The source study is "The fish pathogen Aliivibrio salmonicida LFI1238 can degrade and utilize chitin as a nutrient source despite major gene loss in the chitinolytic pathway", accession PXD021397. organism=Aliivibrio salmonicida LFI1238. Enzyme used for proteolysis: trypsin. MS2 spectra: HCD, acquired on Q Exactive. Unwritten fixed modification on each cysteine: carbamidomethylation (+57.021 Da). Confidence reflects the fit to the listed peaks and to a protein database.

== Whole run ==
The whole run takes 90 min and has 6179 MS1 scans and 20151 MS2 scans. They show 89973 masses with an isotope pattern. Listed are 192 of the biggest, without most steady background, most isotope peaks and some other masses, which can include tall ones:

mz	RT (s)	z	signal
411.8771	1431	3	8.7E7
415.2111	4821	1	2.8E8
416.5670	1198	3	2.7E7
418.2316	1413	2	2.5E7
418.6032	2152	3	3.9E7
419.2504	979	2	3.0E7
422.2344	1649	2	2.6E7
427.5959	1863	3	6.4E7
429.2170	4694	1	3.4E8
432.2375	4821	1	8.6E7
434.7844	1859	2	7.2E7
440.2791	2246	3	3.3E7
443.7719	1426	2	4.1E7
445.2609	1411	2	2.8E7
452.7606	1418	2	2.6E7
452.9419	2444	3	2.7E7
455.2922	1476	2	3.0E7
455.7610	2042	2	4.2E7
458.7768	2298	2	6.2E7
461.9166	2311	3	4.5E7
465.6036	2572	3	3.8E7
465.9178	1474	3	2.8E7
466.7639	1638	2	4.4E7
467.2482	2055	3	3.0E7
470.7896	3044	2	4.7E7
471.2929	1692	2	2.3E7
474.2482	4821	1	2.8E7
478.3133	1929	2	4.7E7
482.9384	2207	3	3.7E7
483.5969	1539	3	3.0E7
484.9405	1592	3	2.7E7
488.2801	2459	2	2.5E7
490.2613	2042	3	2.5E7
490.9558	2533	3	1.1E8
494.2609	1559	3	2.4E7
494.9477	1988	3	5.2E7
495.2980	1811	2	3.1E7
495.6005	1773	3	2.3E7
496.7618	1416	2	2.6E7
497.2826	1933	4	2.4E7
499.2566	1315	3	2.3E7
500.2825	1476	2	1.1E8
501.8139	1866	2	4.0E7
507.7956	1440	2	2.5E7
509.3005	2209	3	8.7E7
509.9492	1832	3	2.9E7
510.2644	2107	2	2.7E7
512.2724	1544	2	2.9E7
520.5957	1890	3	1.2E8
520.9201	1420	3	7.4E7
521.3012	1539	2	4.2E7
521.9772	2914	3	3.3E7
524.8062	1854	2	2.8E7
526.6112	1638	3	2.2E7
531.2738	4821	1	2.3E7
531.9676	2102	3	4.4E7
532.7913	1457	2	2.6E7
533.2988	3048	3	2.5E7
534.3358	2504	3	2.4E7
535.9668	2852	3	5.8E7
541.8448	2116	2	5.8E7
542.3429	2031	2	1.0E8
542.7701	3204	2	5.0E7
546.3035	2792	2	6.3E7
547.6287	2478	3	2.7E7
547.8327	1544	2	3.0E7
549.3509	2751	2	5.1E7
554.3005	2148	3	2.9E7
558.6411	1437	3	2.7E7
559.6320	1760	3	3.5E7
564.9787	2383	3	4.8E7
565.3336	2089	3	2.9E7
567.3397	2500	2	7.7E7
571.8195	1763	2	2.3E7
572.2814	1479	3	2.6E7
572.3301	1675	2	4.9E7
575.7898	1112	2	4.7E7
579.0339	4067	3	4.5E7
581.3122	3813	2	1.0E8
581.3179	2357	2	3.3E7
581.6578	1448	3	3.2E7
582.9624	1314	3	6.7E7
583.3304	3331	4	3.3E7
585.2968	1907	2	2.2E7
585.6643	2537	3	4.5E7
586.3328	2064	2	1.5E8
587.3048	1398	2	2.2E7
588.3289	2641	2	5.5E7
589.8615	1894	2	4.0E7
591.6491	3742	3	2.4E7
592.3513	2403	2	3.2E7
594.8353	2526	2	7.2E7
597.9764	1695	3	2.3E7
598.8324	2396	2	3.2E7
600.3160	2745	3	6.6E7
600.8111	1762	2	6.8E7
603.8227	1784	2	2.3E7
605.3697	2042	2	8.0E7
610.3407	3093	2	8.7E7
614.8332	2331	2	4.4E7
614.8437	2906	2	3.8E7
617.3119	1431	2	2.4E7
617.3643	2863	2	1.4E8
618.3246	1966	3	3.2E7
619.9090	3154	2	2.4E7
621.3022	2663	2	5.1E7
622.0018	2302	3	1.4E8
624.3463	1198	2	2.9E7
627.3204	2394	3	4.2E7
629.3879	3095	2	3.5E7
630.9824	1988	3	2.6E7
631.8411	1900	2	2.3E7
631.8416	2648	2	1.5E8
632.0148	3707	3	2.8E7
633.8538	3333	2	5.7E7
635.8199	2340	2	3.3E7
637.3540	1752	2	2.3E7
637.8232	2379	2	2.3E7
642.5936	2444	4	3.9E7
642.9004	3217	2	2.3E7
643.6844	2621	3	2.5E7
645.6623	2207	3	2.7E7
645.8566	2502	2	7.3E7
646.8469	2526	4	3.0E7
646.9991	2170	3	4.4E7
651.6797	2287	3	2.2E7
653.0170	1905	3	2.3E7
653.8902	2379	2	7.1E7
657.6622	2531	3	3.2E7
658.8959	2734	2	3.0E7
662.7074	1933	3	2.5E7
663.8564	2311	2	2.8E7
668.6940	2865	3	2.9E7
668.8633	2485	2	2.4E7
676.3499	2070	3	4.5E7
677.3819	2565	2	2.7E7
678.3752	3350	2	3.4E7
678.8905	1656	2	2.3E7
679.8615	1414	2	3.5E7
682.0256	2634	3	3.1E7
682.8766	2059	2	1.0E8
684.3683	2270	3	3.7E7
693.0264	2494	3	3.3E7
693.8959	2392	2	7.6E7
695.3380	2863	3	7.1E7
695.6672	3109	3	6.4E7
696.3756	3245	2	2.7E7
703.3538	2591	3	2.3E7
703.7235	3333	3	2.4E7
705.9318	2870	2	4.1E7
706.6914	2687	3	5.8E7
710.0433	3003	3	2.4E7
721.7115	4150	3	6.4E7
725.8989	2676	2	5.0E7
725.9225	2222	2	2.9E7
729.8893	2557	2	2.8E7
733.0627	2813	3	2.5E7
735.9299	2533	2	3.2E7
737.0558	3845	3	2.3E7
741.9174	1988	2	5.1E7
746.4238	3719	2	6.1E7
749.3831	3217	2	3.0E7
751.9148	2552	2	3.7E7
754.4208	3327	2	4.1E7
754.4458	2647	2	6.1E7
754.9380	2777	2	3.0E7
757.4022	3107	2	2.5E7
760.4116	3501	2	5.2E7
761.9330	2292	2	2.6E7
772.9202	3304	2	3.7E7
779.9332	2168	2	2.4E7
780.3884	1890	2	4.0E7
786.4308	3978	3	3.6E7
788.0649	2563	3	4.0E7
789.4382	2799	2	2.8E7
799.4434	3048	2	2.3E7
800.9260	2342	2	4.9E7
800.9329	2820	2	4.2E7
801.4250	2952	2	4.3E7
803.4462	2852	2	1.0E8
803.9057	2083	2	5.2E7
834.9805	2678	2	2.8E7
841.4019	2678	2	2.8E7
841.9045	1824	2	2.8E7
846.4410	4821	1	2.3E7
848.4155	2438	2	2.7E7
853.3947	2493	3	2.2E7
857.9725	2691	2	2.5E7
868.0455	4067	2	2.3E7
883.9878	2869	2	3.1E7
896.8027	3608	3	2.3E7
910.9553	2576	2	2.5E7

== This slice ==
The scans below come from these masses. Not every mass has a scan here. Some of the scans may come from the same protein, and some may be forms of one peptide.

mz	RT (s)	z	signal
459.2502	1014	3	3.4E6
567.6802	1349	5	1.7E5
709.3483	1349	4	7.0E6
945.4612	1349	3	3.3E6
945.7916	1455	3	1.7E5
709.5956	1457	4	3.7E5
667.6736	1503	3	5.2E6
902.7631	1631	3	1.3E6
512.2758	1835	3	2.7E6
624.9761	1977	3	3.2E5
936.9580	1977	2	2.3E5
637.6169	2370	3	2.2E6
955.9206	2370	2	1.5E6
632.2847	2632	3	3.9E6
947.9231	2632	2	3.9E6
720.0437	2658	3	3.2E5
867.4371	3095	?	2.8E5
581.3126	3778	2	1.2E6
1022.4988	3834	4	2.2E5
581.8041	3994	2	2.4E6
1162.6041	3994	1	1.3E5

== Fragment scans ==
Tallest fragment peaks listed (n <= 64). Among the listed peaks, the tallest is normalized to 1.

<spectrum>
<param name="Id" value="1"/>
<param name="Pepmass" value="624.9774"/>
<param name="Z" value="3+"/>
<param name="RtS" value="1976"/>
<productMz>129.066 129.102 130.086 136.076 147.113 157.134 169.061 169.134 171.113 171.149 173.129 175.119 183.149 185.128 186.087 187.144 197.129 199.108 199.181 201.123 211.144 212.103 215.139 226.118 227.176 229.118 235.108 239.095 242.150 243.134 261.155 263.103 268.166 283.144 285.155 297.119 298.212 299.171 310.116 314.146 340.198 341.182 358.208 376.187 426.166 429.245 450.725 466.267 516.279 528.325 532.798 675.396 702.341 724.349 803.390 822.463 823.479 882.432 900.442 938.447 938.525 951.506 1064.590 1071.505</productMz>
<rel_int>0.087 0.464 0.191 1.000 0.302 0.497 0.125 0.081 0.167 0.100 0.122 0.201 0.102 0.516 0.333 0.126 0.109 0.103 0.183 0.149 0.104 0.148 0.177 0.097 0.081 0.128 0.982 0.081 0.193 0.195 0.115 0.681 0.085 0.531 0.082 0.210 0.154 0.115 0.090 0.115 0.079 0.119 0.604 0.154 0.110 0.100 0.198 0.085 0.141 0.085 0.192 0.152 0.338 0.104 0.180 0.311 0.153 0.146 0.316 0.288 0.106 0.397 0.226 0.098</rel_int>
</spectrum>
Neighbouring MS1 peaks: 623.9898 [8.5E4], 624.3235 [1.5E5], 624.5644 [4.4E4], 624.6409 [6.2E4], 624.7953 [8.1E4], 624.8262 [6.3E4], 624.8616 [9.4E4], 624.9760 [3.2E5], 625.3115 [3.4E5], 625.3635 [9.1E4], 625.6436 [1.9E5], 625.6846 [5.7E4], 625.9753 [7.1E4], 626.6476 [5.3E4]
Candidates:
1. DFLQGQIGNPTGESAPNK | 0.99
Protein: Fructose-bisphosphate aldolase (fbaA, B6EMW3)
What each peak is: y1-H2O = 129.102, y1-NH3 = 130.086, y1 = 147.113, a2 = 235.108, y2 = 261.155, b2 = 263.103, int IGN = 285.155, int LQG = 299.171, int QGQ = 314.146, y3-H2O = 340.198, y3-NH3 = 341.182, y3 = 358.208, b3 = 376.187, y4 = 429.245, y9^2+ = 450.725, y5 = 516.279, y7 = 702.341, y8 = 803.390, y9-H2O = 882.432, y9 = 900.442, y11 = 1071.505
Apparently also in the isolation window: ALLEFFRPQK/2 at m/z 624.86, with b2 = 185.128, b3 = 298.212, y4 = 528.325, y5 = 675.396, y6 = 822.463, y7 = 951.506, y8 = 1064.590

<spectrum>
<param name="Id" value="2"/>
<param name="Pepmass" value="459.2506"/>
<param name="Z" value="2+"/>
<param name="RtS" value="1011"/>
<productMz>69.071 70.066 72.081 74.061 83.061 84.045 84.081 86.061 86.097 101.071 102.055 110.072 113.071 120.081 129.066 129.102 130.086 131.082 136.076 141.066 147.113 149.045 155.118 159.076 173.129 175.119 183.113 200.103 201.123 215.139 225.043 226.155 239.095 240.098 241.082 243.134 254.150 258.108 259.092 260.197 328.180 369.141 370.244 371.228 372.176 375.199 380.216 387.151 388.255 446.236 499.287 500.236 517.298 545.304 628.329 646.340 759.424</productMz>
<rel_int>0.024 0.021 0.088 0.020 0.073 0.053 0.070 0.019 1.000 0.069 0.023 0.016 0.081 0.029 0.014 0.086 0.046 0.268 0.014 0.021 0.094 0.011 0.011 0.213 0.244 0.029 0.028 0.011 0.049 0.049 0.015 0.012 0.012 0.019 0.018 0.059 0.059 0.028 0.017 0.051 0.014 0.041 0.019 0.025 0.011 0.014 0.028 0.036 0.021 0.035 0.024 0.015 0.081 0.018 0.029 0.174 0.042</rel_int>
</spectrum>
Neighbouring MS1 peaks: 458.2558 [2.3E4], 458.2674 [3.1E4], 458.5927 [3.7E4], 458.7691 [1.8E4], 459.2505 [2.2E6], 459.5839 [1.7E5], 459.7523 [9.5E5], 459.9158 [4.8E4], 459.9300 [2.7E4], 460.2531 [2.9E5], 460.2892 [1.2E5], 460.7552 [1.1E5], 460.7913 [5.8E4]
Candidates:
1. ASIEEQLK | 0.99
Protein: PTS system, lactose/cellobiose specific IIB subunit (VSAL_II0823, B6ES91)
What each peak is: Imm-E-H2O = 84.045, Imm-K-NH3 = 84.081, Imm-L/I = 86.097, Imm-Q = 101.071, Imm-E = 102.055, y1-H2O = 129.102, y1-NH3 = 130.086, a2 = 131.082, b2-H2O = 141.066, y1 = 147.113, b2 = 159.076, int SI-CO = 173.129, int SI-H2O = 183.113, int SI = 201.123, int IE-CO = 215.139, int EQ-H2O = 240.098, int EE-H2O = 241.082, int IE = 243.134, b3-H2O = 254.150, int EQ = 258.108, int EE = 259.092, y2 = 260.197, int EEQ-H2O = 369.141, y3-H2O = 370.244, y3-NH3 = 371.228, int IEE = 372.176, y6^2+ = 380.216, int EEQ = 387.151, y3 = 388.255, y4-H2O = 499.287, int IEEQ = 500.236, y4 = 517.298, y5-H2O = 628.329, y5 = 646.340, y6 = 759.424

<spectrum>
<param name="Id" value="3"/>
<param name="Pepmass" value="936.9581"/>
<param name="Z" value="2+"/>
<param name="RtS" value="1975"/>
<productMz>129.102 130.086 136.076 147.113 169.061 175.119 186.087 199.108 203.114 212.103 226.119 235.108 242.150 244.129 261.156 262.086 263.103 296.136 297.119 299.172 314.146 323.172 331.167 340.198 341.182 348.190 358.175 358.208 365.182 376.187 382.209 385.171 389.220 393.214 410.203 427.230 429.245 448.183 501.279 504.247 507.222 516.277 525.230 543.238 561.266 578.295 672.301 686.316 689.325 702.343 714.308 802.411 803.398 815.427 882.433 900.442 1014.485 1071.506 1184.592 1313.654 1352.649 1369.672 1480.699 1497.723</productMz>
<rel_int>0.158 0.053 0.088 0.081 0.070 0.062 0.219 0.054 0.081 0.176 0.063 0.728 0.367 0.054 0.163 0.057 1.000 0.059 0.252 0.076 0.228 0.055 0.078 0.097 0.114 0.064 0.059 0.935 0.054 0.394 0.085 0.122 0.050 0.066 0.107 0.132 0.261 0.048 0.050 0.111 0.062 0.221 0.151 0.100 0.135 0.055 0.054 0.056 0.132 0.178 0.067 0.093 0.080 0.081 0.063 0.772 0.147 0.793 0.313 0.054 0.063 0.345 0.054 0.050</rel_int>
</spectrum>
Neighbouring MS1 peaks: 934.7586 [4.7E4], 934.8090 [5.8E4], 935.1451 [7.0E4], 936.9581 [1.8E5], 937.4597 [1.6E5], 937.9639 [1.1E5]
The same neutral mass as scan 1, in a different charge state and at about the same time. Shared peaks include that scan's y1, y2, y3, y4, y5, y7, y9 and y11.
Candidates:
1. DFLQGQIGNPTGESAPNK | 0.99
Protein: Fructose-bisphosphate aldolase (fbaA, B6EMW3)
What each peak is: y1-H2O = 129.102, y1-NH3 = 130.086, y1 = 147.113, int QG = 186.087, int PT = 199.108, int NP = 212.103, a2 = 235.108, int LQ = 242.150, y2-NH3 = 244.129, y2 = 261.156, b2 = 263.103, int LQG = 299.172, int QGQ = 314.146, y3-H2O = 340.198, y3-NH3 = 341.182, a3 = 348.190, b3-H2O = 358.175, y3 = 358.208, b3 = 376.187, int IGNP = 382.209, int PTGE = 385.171, int FLQ = 389.220, int LQGQ = 427.230, y4 = 429.245, b4 = 504.247, y5 = 516.277, int PTGESA = 543.238, b5 = 561.266, b6-NH3 = 672.301, b6 = 689.325, y7 = 702.343, b7 = 802.411, y9-H2O = 882.433, y9 = 900.442, y10 = 1014.485, y11 = 1071.506, y12 = 1184.592, y14-NH3 = 1352.649, y14 = 1369.672, y15-NH3 = 1480.699, y15 = 1497.723

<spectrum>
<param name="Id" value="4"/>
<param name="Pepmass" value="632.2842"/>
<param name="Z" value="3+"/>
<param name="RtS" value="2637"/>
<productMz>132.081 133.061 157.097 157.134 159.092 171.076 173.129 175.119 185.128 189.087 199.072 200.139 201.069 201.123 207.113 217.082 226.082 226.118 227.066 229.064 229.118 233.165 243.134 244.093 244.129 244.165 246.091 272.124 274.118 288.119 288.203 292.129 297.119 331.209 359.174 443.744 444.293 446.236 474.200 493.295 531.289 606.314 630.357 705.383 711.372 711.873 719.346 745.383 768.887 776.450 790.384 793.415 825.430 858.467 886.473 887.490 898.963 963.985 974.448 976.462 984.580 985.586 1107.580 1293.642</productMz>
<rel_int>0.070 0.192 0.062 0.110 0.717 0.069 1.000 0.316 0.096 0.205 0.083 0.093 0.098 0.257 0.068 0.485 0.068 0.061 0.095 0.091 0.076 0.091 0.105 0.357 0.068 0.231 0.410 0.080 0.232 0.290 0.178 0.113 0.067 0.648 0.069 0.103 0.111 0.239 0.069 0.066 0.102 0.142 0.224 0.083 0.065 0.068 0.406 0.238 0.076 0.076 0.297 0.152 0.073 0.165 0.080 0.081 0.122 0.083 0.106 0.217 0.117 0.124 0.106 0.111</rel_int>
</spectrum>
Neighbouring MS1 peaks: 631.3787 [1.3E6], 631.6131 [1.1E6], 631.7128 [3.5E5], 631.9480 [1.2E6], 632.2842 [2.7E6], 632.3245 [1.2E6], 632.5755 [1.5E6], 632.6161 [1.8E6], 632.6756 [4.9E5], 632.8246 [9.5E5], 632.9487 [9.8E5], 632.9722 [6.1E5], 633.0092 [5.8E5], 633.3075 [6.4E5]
Candidates:
1. MNIDTDTQWASWDGVR | 0.99
Protein: Fructose-bisphosphate aldolase (fbaA, B6EMW3)
What each peak is: Imm-W = 159.092, y1 = 175.119, b2-NH3 = 229.064, b2 = 246.091, int DGV = 272.124, y3 = 331.209, b3 = 359.174, y4 = 446.236, b4 = 474.200, y6 = 719.346, y7 = 790.384, y8 = 976.462
Apparently also in the isolation window: GSFLIDADGLVR/2 at m/z 631.84, with b3 = 292.129, y4 = 444.293, y6 = 630.357, y7 = 745.383, y8 = 858.467

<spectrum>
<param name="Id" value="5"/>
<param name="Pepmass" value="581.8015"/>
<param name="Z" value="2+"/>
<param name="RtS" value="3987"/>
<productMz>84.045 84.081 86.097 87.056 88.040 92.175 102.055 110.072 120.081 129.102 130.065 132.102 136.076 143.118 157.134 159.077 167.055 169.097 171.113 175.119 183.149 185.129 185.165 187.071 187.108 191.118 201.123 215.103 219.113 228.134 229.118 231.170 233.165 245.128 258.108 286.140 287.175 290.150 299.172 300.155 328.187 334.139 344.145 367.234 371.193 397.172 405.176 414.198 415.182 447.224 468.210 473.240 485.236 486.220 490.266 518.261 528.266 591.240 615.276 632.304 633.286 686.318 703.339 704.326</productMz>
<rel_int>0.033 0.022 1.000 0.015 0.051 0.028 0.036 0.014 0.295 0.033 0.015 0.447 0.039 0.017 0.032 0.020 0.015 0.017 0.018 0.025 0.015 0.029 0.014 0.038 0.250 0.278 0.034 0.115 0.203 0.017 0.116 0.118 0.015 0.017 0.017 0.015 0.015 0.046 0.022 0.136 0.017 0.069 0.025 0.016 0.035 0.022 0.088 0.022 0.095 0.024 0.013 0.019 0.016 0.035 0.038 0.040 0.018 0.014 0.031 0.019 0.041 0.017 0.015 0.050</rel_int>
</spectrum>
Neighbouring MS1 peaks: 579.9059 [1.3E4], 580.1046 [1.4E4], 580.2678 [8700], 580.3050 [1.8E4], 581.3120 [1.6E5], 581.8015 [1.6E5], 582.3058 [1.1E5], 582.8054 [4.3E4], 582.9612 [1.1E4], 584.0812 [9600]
Candidates:
1. AFADLN(deam)AIDVL | 0.98
Protein: Fructose-bisphosphate aldolase (fbaA, B6EMW3)
What each peak is: Imm-L/I = 86.097, Imm-D = 88.040, Imm-F = 120.081, y1 = 132.102, int AI-CO = 157.134, int AD-CO = 159.077, int AI = 185.129, int AD = 187.071, int DV-CO = 187.108, a2 = 191.118, int DL-CO = 201.123, int DV = 215.103, b2 = 219.113, int DL = 229.118, y2 = 231.170, b3 = 290.150, int ADL = 300.155, y3-H2O = 328.187, int FAD = 334.139, int DLN(deam) = 344.145, b4 = 405.176, int ADLN(deam) = 415.182, int FADL = 447.224, a5 = 490.266, b5 = 518.261, b6-H2O = 615.276, b6 = 633.286, b7-H2O = 686.318, b7 = 704.326

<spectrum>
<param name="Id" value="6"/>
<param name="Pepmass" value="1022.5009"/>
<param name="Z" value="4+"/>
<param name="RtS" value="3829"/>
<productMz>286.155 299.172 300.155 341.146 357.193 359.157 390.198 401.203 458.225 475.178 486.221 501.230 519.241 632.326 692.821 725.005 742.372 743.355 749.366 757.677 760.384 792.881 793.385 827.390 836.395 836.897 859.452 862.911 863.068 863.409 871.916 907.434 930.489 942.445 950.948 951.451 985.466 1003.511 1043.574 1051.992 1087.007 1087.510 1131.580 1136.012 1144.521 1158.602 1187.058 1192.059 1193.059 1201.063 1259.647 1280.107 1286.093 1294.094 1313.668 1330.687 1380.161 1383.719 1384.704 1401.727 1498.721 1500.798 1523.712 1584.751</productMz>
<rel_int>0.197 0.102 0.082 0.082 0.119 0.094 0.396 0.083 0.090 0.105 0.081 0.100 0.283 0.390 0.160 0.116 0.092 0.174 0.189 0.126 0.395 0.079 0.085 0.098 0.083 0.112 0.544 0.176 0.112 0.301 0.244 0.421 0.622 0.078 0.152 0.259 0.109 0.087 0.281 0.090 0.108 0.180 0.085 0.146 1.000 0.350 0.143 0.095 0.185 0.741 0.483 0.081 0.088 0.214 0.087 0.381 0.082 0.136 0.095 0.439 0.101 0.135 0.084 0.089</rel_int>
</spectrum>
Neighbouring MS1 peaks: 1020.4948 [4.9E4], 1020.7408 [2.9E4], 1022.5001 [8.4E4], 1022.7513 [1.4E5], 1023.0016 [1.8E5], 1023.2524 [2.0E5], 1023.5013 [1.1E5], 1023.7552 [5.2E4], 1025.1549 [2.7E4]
Candidates:
1. KIGFEAEIDHEDLSSAASSNADIWVAATDIAVQLEDAGK | 0.99
Protein: PTS system, lactose/cellobiose specific IIB subunit (VSAL_II0823, B6ES91)
What each peak is: int WV = 286.155, int AVQ = 299.172, int ADI = 300.155, int WVA = 357.193, int AATD = 359.157, y4 = 390.198, int ATDI = 401.203, int QLED = 486.221, y5-H2O = 501.230, y5 = 519.241, y6 = 632.326, b12^2+ = 692.821, b21^3+ = 725.005, y7-H2O = 742.372, y7-NH3 = 743.355, b13^2+ = 749.366, y7 = 760.384, b14^2+ = 792.881, b14^2+ 13C = 793.385, b15-H2O^2+ = 827.390, b15^2+ = 836.395, b15^2+ 13C = 836.897, y8 = 859.452, b16-H2O^2+ = 862.911, b24^3+ = 863.068, b16-NH3^2+ = 863.409, b16^2+ = 871.916, b17^2+ = 907.434, y9 = 930.489, b18-NH3^2+ = 942.445, b18^2+ = 950.948, b18^2+ 13C = 951.451, b19-H2O^2+ = 985.466, b9 = 1003.511, y10 = 1043.574, b21^2+ = 1087.007, b21^2+ 13C = 1087.510, b22-NH3^2+ = 1136.012, b22^2+ = 1144.521, y11 = 1158.602, b23-H2O^2+ = 1192.059, b23^2+ = 1201.063, y12 = 1259.647, b24^2+ = 1294.094, y13-NH3 = 1313.668, y13 = 1330.687, y14-H2O = 1383.719, y14-NH3 = 1384.704, y14 = 1401.727, y15 = 1500.798, b14 = 1584.751

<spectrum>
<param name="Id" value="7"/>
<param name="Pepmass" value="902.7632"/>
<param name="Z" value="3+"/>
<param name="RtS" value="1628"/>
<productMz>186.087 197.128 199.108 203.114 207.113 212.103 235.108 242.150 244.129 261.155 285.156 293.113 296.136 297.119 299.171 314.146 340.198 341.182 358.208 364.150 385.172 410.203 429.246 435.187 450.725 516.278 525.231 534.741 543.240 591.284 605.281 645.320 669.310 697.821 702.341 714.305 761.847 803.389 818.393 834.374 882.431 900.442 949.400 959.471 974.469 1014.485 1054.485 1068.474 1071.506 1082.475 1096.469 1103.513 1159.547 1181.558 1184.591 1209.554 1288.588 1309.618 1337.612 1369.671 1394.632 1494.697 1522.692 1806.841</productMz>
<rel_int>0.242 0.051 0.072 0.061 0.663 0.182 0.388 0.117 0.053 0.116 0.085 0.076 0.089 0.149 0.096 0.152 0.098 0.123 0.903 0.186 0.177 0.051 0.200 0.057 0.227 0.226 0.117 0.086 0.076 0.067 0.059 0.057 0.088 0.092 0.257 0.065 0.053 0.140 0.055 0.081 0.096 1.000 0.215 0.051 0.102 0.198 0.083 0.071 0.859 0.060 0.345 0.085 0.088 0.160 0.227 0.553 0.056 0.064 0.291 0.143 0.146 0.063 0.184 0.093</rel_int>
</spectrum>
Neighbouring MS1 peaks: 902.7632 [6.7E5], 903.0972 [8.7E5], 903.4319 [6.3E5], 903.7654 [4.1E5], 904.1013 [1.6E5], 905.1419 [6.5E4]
Compared with scan 1, this peptide measures about 833.36 Da heavier. The peaks in common include that scan's y3, y4, y5, y7, y8, y9, y9^2+ and y11. Moved by the same mass: that scan's b2 to 1096.469 (b9 here), b3 to 1209.554 (b10 here).
Candidates:
1. AYEAENRDFLQGQIGNPTGESAPNK | 0.99
Protein: Fructose-bisphosphate aldolase (fbaA, B6EMW3)
What each peak is: int QG = 186.087, int PT = 199.108, a2 = 207.113, int NP = 212.103, b2 = 235.108, int LQ = 242.150, y2-NH3 = 244.129, y2 = 261.155, int IGN = 285.156, int YE = 293.113, int LQG = 299.171, int QGQ = 314.146, y3-H2O = 340.198, y3-NH3 = 341.182, y3 = 358.208, b3 = 364.150, int PTGE = 385.172, y4 = 429.246, b4 = 435.187, y9^2+ = 450.725, y5 = 516.278, int PTGESA = 543.240, b10^2+ = 605.281, y6 = 645.320, b11^2+ = 669.310, b12^2+ = 697.821, y7 = 702.341, b13^2+ = 761.847, y8 = 803.389, b14^2+ = 818.393, b7 = 834.374, y9-H2O = 882.431, y9 = 900.442, b8 = 949.400, y10 = 1014.485, y11-NH3 = 1054.485, a9 = 1068.474, y11 = 1071.506, b9 = 1096.469, a10 = 1181.558, y12 = 1184.591, b10 = 1209.554, y24-NH3^2+ = 1309.618, b11 = 1337.612, y14 = 1369.671, b12 = 1394.632, a13 = 1494.697, b13 = 1522.692, b16 = 1806.841

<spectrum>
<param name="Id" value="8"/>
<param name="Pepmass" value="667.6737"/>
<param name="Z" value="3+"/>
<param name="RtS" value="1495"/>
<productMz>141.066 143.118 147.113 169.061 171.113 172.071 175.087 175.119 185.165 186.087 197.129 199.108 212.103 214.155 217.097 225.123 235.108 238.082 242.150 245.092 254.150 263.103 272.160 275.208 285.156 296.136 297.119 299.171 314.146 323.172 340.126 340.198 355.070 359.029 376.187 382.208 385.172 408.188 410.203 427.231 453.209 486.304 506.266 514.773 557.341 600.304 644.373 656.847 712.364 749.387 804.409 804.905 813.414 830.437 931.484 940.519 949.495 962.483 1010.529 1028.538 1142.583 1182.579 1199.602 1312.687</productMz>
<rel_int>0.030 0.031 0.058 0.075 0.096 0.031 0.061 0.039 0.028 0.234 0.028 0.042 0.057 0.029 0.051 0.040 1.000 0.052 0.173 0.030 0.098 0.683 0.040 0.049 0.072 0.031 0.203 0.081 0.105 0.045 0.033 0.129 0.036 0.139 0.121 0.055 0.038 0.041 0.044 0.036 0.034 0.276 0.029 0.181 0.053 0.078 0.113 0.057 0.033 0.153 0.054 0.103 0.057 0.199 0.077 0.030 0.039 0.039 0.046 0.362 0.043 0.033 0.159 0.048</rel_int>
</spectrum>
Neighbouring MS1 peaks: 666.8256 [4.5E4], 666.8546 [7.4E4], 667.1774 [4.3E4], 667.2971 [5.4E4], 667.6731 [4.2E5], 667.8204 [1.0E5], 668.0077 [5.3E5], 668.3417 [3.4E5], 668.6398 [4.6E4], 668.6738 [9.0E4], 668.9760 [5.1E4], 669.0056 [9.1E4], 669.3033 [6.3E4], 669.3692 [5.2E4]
Compared with scan 1, the neutral mass is about 128.09 Da heavier. Shared peaks include that scan's b2, b3 and y1. Shifted by that mass: scan 1's y3 to 486.304 (y4 here), y4 to 557.341 (y5 here), y5 to 644.373 (y6 here), y7 to 830.437 (y8 here), y8 to 931.484 (y9 here).
Candidates:
1. DFLQGQIGNPTGESAPNKK | 0.99
Protein: Fructose-bisphosphate aldolase (fbaA, B6EMW3)
What each peak is: int IG-CO = 143.118, y1 = 147.113, int IG = 171.113, int GN = 172.071, int QG = 186.087, int PT = 199.108, int NP = 212.103, int LQ-CO = 214.155, a2 = 235.108, int LQ = 242.150, b2-H2O = 245.092, b2 = 263.103, y2 = 275.208, int IGN = 285.156, int LQG = 299.171, int QGQ = 314.146, int PNK = 340.198, b3 = 376.187, int IGNP = 382.208, int PTGE = 385.172, int LQGQ = 427.231, y4 = 486.304, y10^2+ = 514.773, y5 = 557.341, y12^2+ = 600.304, y6 = 644.373, y13^2+ = 656.847, y14-NH3^2+ = 712.364, y15^2+ = 749.387, y16-H2O^2+ = 804.409, y16-NH3^2+ = 804.905, y16^2+ = 813.414, y8 = 830.437, y9 = 931.484, y10-H2O = 1010.529, y10 = 1028.538, y11 = 1142.583, y12-NH3 = 1182.579, y12 = 1199.602, y13 = 1312.687

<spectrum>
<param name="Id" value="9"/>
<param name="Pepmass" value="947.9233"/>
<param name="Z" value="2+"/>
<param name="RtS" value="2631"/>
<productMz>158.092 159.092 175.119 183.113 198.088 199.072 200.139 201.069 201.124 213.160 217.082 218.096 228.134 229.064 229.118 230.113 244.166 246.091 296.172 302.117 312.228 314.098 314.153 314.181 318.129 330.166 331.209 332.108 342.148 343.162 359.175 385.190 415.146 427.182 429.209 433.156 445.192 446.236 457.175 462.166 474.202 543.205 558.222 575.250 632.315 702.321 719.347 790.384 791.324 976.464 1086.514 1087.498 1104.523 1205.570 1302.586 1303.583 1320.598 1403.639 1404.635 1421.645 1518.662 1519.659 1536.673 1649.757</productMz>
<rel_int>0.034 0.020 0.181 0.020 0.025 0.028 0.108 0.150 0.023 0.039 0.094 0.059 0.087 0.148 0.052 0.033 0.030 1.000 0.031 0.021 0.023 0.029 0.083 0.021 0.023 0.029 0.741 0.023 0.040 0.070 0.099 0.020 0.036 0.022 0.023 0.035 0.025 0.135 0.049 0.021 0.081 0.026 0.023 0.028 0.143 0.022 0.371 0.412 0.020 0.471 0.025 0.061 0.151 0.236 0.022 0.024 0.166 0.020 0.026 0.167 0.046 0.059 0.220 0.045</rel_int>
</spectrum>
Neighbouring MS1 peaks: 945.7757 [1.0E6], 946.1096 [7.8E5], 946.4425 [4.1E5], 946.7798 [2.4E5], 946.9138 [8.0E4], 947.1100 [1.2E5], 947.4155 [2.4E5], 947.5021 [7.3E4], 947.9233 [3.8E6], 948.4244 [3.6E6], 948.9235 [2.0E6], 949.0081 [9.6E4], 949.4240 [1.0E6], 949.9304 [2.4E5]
Same neutral mass as scan 4, at another charge and at about the same time. Shared peaks include scan 4's b3, b4, y1, y3, y4, y6, y7 and y8.
Candidates:
1. MNIDTDTQWASWDGVR | 0.99
Protein: Fructose-bisphosphate aldolase (fbaA, B6EMW3)
What each peak is: y1-NH3 = 158.092, Imm-W = 159.092, y1 = 175.119, int DT-H2O = 199.072, int NI-CO = 200.139, int ID-CO = 201.124, int DT = 217.082, a2 = 218.096, int NI = 228.134, b2-NH3 = 229.064, int ID = 229.118, int TQ = 230.113, b2 = 246.091, int DTD-H2O = 314.098, y3-NH3 = 314.181, int TDT = 318.129, int IDT = 330.166, y3 = 331.209, int DTD = 332.108, b3-NH3 = 342.148, int NID = 343.162, b3 = 359.175, y4-NH3 = 429.209, int DTDT = 433.156, int IDTD = 445.192, y4 = 446.236, b4-NH3 = 457.175, b4 = 474.202, b5-NH3 = 558.222, b5 = 575.250, y5 = 632.315, y6-NH3 = 702.321, y6 = 719.347, y7 = 790.384, b7 = 791.324, y8 = 976.464, y9-H2O = 1086.514, y9-NH3 = 1087.498, y9 = 1104.523, y10 = 1205.570, y11-H2O = 1302.586, y11-H2O 13C = 1303.583, y11 = 1320.598, y12-H2O = 1403.639, y12-H2O 13C = 1404.635, y12 = 1421.645, y13-H2O = 1518.662, y13-H2O 13C = 1519.659, y13 = 1536.673, y14 = 1649.757

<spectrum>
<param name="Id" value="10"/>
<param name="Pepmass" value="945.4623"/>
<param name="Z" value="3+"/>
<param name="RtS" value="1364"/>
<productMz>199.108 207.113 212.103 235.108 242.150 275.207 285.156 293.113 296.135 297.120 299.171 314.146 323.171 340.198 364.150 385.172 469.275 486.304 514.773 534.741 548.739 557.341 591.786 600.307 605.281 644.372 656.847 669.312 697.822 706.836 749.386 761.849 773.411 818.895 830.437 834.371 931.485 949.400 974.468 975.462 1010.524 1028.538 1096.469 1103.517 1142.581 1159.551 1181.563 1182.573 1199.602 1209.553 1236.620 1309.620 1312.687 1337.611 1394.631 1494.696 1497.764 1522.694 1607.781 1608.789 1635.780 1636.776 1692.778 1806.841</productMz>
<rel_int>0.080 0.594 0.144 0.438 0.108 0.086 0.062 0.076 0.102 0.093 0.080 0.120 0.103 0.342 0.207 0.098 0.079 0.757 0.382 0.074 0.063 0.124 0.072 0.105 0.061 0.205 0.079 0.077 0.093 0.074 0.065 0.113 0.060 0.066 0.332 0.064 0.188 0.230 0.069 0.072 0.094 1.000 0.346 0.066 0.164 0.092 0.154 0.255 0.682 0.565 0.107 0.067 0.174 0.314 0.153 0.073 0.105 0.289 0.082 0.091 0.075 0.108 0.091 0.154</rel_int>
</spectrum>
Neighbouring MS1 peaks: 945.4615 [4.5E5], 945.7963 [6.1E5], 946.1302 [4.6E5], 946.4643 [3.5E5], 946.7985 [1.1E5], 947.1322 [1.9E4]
Against scan 7, this peptide measures about 128.10 Da heavier. Recurring here: that scan's b10^2+, b11, b11^2+, b12, b12^2+, b13, b13^2+ and b16. Shifted by that mass: that scan's y3 to 486.304 (y4 here), y4 to 557.341 (y5 here), y5 to 644.372 (y6 here), y6 to 773.411 (y7 here), y7 to 830.437 (y8 here).
Candidates:
1. AYEAENRDFLQGQIGNPTGESAPNKK | 0.99
Protein: Fructose-bisphosphate aldolase (fbaA, B6EMW3)
What each peak is: int PT = 199.108, a2 = 207.113, int NP = 212.103, b2 = 235.108, int LQ = 242.150, y2 = 275.207, int IGN = 285.156, int YE = 293.113, int LQG = 299.171, int QGQ = 314.146, int PNK = 340.198, b3 = 364.150, int PTGE = 385.172, y4-NH3 = 469.275, y4 = 486.304, y10^2+ = 514.773, b9^2+ = 548.739, y5 = 557.341, y12-NH3^2+ = 591.786, y12^2+ = 600.307, b10^2+ = 605.281, y6 = 644.372, y13^2+ = 656.847, b11^2+ = 669.312, b12^2+ = 697.822, y15^2+ = 749.386, b13^2+ = 761.849, y7 = 773.411, y8 = 830.437, b7 = 834.371, y9 = 931.485, b8 = 949.400, y10-H2O = 1010.524, y10 = 1028.538, b9 = 1096.469, y11 = 1142.581, a10 = 1181.563, y12-NH3 = 1182.573, y12 = 1199.602, b10 = 1209.553, a11 = 1309.620, y13 = 1312.687, b11 = 1337.611, b12 = 1394.631, a13 = 1494.696, y15 = 1497.764, b13 = 1522.694, a14 = 1607.781, y16-NH3 = 1608.789, b14 = 1635.780, b14 13C = 1636.776, b16 = 1806.841

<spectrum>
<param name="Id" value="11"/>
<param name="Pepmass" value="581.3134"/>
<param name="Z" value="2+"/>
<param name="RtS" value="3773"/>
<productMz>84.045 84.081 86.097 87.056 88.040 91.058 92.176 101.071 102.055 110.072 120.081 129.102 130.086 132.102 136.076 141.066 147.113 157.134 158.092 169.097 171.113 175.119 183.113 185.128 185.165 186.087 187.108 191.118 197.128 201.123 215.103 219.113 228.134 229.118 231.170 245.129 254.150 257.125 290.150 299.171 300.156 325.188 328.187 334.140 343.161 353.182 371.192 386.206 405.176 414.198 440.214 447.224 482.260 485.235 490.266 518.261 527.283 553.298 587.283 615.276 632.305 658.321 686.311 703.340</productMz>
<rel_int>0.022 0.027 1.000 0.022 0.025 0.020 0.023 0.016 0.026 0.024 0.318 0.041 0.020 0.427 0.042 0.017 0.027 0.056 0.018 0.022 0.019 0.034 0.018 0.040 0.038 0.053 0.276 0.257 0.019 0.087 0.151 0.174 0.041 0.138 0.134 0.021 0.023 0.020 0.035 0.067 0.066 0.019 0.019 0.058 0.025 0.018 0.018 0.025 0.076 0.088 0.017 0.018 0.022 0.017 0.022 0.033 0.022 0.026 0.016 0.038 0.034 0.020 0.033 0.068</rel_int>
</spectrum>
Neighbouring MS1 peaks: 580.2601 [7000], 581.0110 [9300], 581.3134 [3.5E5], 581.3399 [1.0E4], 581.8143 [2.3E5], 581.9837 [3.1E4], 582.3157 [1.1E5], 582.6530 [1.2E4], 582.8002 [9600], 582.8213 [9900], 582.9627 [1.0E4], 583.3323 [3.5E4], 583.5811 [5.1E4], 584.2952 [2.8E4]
Compared with scan 5, this peptide measures about 0.98 Da lighter. The peaks in common include scan 5's b2, b3, b4, b5, y1 and y2. Moved by the same mass: scan 5's b6 to 632.305, b7 to 703.340.
Candidates:
1. AFADLNAIDVL | 0.99
Protein: Fructose-bisphosphate aldolase (fbaA, B6EMW3)
What each peak is: Imm-L/I = 86.097, Imm-N = 87.056, Imm-D = 88.040, Imm-F = 120.081, y1 = 132.102, int AI-CO = 157.134, int NA-CO = 158.092, int AI = 185.128, int NA = 186.087, int DV-CO = 187.108, a2 = 191.118, int DL-CO = 201.123, int DV = 215.103, b2 = 219.113, int LN = 228.134, int DL = 229.118, y2 = 231.170, b3 = 290.150, int LNA = 299.171, int ADL = 300.156, y3-H2O = 328.187, int FAD = 334.140, int DLN = 343.161, b4 = 405.176, int ADLN = 414.198, int FADL = 447.224, a5 = 490.266, b5 = 518.261, b6-NH3 = 615.276, b6 = 632.305, b7-NH3 = 686.311, b7 = 703.340

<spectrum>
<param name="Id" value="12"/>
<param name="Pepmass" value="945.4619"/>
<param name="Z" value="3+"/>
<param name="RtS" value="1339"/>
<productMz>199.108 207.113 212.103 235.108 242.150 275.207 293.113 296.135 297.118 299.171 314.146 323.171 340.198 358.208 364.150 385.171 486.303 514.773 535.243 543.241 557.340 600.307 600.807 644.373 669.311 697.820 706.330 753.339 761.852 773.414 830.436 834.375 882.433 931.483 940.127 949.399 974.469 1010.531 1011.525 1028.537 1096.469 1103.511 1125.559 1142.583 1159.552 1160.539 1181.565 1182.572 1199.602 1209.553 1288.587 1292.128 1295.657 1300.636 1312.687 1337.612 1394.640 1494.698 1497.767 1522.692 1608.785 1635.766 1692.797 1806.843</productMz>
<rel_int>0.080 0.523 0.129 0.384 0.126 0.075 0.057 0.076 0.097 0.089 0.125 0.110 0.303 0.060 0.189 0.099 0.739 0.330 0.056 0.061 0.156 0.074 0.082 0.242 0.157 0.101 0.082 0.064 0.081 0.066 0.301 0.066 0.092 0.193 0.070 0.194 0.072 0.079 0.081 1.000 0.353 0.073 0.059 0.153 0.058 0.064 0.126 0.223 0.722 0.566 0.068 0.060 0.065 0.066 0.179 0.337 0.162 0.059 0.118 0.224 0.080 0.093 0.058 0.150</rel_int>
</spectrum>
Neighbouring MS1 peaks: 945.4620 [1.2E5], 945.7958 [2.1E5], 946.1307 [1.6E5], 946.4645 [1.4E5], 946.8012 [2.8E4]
The same precursor as scan 10 and at about the same time. Recurring here: that scan's y9, y10, y10^2+, y11, y12, y12^2+, y13 and y15.
Candidates:
1. AYEAENRDFLQGQIGNPTGESAPNKK | 0.99
Protein: Fructose-bisphosphate aldolase (fbaA, B6EMW3)
What each peak is: int PT = 199.108, a2 = 207.113, int NP = 212.103, b2 = 235.108, int LQ = 242.150, y2 = 275.207, int YE = 293.113, int LQG = 299.171, int QGQ = 314.146, int PNK = 340.198, b3 = 364.150, int PTGE = 385.171, y4 = 486.303, y10^2+ = 514.773, int PTGESA = 543.241, y5 = 557.340, y12^2+ = 600.307, y12^2+ 13C = 600.807, y6 = 644.373, b11^2+ = 669.311, b12^2+ = 697.820, b13-NH3^2+ = 753.339, b13^2+ = 761.852, y7 = 773.414, y8 = 830.436, b7 = 834.375, y9 = 931.483, b8 = 949.399, y10-H2O = 1010.531, y10-H2O 13C = 1011.525, y10 = 1028.537, b9 = 1096.469, y11-NH3 = 1125.559, y11 = 1142.583, a10 = 1181.565, y12-NH3 = 1182.572, y12 = 1199.602, b10 = 1209.553, y24-NH3^2+ = 1292.128, y13-NH3 = 1295.657, y24^2+ = 1300.636, y13 = 1312.687, b11 = 1337.612, b12 = 1394.640, a13 = 1494.698, y15 = 1497.767, b13 = 1522.692, y16-NH3 = 1608.785, b14 = 1635.766, b15 = 1692.797, b16 = 1806.843

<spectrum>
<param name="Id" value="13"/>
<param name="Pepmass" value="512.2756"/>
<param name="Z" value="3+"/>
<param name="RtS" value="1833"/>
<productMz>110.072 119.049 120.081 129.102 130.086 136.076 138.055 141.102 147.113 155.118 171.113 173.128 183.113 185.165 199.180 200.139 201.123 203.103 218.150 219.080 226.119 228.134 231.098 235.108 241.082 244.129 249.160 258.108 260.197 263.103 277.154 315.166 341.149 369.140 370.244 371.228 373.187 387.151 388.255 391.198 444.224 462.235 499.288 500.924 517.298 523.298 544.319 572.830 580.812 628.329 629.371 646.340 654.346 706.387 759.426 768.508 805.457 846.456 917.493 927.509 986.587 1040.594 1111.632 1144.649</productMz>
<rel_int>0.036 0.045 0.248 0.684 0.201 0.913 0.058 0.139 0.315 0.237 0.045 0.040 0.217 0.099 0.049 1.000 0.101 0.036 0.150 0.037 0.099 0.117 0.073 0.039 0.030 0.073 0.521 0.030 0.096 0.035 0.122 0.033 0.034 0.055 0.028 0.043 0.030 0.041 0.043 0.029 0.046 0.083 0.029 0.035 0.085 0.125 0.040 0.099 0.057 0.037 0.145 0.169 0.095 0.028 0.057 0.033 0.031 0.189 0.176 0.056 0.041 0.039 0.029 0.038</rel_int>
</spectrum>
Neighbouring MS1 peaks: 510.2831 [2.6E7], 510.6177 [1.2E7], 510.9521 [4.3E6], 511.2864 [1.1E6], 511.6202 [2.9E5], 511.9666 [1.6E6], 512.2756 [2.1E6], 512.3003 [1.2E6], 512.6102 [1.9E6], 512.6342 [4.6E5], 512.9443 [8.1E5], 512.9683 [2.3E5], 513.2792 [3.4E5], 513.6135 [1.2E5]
Compared with scan 2, the neutral mass is about 617.32 Da heavier. Recurring here: that scan's y1, y2, y3, y4, y5 and y6.
Candidates:
1. NIFDKASIEEQLK | 0.99
Protein: PTS system, lactose/cellobiose specific IIB subunit (VSAL_II0823, B6ES91)
What each peak is: Imm-F = 120.081, y1-H2O = 129.102, y1-NH3 = 130.086, y1 = 147.113, a2 = 200.139, b2 = 228.134, y2 = 260.197, int DKA = 315.166, int EEQ-H2O = 369.140, y3-H2O = 370.244, y3-NH3 = 371.228, int EEQ = 387.151, y3 = 388.255, int FDK = 391.198, int FDKA = 462.235, y4-H2O = 499.288, y4 = 517.298, y9^2+ = 523.298, y10^2+ = 580.812, y5-H2O = 628.329, y5 = 646.340, y11^2+ = 654.346, y6 = 759.426, y7 = 846.456, y8 = 917.493

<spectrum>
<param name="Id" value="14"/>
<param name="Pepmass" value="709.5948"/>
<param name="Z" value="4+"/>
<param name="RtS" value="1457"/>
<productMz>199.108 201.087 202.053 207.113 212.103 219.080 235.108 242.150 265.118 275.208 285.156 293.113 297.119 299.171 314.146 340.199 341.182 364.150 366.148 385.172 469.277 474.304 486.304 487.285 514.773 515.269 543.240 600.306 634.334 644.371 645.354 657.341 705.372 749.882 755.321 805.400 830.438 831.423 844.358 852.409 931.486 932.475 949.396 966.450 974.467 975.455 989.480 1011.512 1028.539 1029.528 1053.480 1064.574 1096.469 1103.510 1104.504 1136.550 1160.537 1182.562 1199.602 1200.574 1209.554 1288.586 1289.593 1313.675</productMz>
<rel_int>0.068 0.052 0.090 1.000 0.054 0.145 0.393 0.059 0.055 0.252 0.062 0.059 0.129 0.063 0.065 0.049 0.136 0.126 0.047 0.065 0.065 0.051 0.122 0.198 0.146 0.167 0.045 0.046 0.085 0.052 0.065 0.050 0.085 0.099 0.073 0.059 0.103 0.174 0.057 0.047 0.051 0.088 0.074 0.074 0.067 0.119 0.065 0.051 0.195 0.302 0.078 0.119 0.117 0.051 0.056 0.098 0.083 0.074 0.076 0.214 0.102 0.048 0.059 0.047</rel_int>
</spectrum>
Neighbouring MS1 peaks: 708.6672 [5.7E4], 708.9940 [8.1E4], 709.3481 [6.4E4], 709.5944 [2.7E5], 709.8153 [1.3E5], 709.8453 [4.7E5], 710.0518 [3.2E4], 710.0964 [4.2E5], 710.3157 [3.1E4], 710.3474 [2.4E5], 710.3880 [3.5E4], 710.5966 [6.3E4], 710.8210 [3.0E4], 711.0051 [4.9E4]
Candidates:
1. AYEAENRDFLQGQIGN(deam)PTGESAPNKK | 0.45
2. AYEAENRDFLQGQIGNPTGESAPN(deam)KK | 0.30
3. AYEAENRDFLQGQ(deam)IGNPTGESAPNKK | 0.10
Protein: Fructose-bisphosphate aldolase (fbaA, B6EMW3)
What each peak is under the best match: int PT = 199.108, int EA = 201.087, a2 = 207.113, int PN = 212.103, b2 = 235.108, int LQ = 242.150, int YE-CO = 265.118, y2 = 275.208, int YE = 293.113, int LQG = 299.171, int QGQ = 314.146, int PNK = 340.199, b3 = 364.150, int PTGE = 385.172, y4-NH3 = 469.277, y4 = 486.304, y10^2+ = 514.773, int PTGESA = 543.240, y6 = 644.371, y13^2+ = 657.341, y15^2+ = 749.882, y16-NH3^2+ = 805.400, y8 = 830.438, y9 = 931.486, b8 = 949.396, y10-NH3 = 1011.512, y10 = 1028.539, b9 = 1096.469, y12-H2O = 1182.562, y12 = 1200.574, b10 = 1209.554, y13 = 1313.675

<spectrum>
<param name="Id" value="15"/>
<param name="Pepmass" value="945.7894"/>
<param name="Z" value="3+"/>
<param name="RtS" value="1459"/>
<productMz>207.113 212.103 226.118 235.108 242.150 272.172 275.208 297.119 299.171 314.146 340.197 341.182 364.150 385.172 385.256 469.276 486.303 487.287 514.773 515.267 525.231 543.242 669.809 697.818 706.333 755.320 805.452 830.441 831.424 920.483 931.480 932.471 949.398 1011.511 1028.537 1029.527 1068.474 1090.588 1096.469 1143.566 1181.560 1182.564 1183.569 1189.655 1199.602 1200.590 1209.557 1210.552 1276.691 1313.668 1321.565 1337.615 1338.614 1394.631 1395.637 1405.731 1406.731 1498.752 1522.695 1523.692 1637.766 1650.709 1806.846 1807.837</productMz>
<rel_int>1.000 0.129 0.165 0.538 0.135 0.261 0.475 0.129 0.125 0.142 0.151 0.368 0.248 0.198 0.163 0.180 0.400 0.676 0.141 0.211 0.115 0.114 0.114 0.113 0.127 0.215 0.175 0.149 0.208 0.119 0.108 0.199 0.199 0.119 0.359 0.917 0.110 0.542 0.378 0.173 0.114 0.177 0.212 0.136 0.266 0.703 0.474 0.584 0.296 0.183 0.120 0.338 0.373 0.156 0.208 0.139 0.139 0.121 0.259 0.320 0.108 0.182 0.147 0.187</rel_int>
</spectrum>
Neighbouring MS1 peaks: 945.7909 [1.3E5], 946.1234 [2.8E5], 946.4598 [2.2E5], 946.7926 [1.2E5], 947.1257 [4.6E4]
Compared with scan 10, the neutral mass is about 0.98 Da heavier. The peaks in common include scan 10's b9, b10, b11, b12, b12^2+, b13, b16 and y2. Moved by the same mass, divided by the ion's charge: that scan's y4 to 487.287, y8 to 831.424, y9 to 932.471, y10 to 1029.527, y10^2+ to 515.267.
Candidates:
1. AYEAENRDFLQGQIGNPTGESAPN(deam)KK | 0.70
2. AYEAENRDFLQGQIGN(deam)PTGESAPNKK | 0.20
Protein: Fructose-bisphosphate aldolase (fbaA, B6EMW3)
What each peak is under the best match: a2 = 207.113, int NP = 212.103, b2 = 235.108, int LQ = 242.150, y2 = 275.208, int LQG = 299.171, int QGQ = 314.146, int PN(deam)K = 341.182, b3 = 364.150, int PTGE = 385.172, y4-H2O = 469.276, y4 = 487.287, y10^2+ = 515.267, int PTGESA = 543.242, b12^2+ = 697.818, y8 = 831.424, y9 = 932.471, b8 = 949.398, y10-H2O = 1011.511, y10 = 1029.527, a9 = 1068.474, b9 = 1096.469, y11 = 1143.566, a10 = 1181.560, y12-H2O = 1182.564, y12-NH3 = 1183.569, y12 = 1200.590, b10 = 1209.557, b10 13C = 1210.552, y13 = 1313.668, b11 = 1337.615, b11 13C = 1338.614, b12 = 1394.631, b12 13C = 1395.637, y15 = 1498.752, b13 = 1522.695, b13 13C = 1523.692, b16 = 1806.846, b16 13C = 1807.837

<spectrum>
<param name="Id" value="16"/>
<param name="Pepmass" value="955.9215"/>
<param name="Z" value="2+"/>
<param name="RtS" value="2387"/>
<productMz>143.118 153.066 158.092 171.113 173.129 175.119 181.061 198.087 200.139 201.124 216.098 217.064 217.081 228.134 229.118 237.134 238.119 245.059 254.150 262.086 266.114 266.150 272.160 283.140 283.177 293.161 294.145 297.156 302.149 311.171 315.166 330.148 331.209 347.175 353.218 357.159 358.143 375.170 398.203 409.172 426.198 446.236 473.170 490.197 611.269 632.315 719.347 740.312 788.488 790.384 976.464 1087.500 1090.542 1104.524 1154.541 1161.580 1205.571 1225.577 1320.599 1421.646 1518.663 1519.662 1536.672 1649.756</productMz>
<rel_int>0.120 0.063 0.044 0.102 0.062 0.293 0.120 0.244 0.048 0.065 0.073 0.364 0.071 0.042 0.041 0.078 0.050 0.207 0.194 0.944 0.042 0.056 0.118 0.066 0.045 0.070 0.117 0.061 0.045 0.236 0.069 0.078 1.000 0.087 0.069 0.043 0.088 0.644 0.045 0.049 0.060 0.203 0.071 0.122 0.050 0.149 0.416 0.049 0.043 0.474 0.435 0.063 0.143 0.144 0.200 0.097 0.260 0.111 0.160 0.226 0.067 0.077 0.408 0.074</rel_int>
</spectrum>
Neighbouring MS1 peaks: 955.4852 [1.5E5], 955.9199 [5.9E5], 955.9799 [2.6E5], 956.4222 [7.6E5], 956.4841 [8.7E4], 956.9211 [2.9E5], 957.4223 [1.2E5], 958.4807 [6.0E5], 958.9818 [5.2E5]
Relative to scan 9, the neutral mass is about 16.00 Da heavier. The peaks in common include scan 9's y7, y8, y9, y10, y11, y12, y13 and y14. Shifted by that mass: that scan's b2 to 262.086, b3 to 375.170, b4 to 490.197.
Candidates:
1. M(ox)NIDTDTQWASWDGVR | 0.99
Protein: Fructose-bisphosphate aldolase (fbaA, B6EMW3)
What each peak is: y1-NH3 = 158.092, y1 = 175.119, b2-CH4SO = 198.087, int NI-CO = 200.139, int ID-CO = 201.124, int DT = 217.081, int NI = 228.134, int ID = 229.118, b2-NH3 = 245.059, b2 = 262.086, b3-CH4SO = 311.171, y3 = 331.209, a3 = 347.175, b3-H2O = 357.159, b3-NH3 = 358.143, b3 = 375.170, b4-CH4SO = 426.198, y4 = 446.236, b4-NH3 = 473.170, b4 = 490.197, y5 = 632.315, y6 = 719.347, y7 = 790.384, y8 = 976.464, y9-NH3 = 1087.500, y9 = 1104.524, y10 = 1205.571, y11 = 1320.599, y12 = 1421.646, y13-H2O = 1518.663, y13-H2O 13C = 1519.662, y13 = 1536.672, y14 = 1649.756
Apparently also in the isolation window: GITVNTVAPGFIETDM(ox)TK/2 at m/z 955.48, with b2 = 171.113, b3 = 272.160, y5 = 611.269, y6 = 740.312, y10 = 1154.541, y11 = 1225.577

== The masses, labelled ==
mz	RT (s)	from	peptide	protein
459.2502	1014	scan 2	ASIEEQLK	PTS system, lactose/cellobiose specific IIB subunit (B6ES91)
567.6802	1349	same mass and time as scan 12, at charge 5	AYEAENRDFLQGQIGNPTGESAPNKK	fbaA
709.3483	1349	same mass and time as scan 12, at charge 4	AYEAENRDFLQGQIGNPTGESAPNKK	fbaA
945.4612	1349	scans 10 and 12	AYEAENRDFLQGQIGNPTGESAPNKK	fbaA
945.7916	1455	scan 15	AYEAENRDFLQGQIGNPTGESAPN(deam)KK (site uncertain)	fbaA
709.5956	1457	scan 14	AYEAENRDFLQGQIGN(deam)PTGESAPNKK (site uncertain)	fbaA
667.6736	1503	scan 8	DFLQGQIGNPTGESAPNKK	fbaA
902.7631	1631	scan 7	AYEAENRDFLQGQIGNPTGESAPNK	fbaA
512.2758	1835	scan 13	NIFDKASIEEQLK	PTS system, lactose/cellobiose specific IIB subunit (B6ES91)
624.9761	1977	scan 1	DFLQGQIGNPTGESAPNK	fbaA
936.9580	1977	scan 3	DFLQGQIGNPTGESAPNK	fbaA
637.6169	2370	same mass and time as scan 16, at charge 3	M(ox)NIDTDTQWASWDGVR	fbaA
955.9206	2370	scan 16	M(ox)NIDTDTQWASWDGVR	fbaA
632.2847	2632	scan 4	MNIDTDTQWASWDGVR	fbaA
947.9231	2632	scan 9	MNIDTDTQWASWDGVR	fbaA
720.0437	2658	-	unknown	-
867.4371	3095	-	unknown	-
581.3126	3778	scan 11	AFADLNAIDVL	fbaA
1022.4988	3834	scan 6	KIGFEAEIDHEDLSSAASSNADIWVAATDIAVQLEDAGK	PTS system, lactose/cellobiose specific IIB subunit (B6ES91)
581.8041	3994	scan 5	AFADLN(deam)AIDVL	fbaA
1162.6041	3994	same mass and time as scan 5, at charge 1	AFADLN(deam)AIDVL	fbaA

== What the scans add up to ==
- Scans 1, 3, 4, 5, 7, 8, 9, 10, 11, 12, 14, 15 and 16: 6 peptides of Fructose-bisphosphate aldolase (fbaA, B6EMW3). These scans cover residues 285-326 and 348-358 of its 358 residues.
- Scans 2, 6 and 13: 3 peptides of PTS system, lactose/cellobiose specific IIB subunit (VSAL_II0823, B6ES91). These scans cover residues 28-66 and 74-86 of its 89 residues.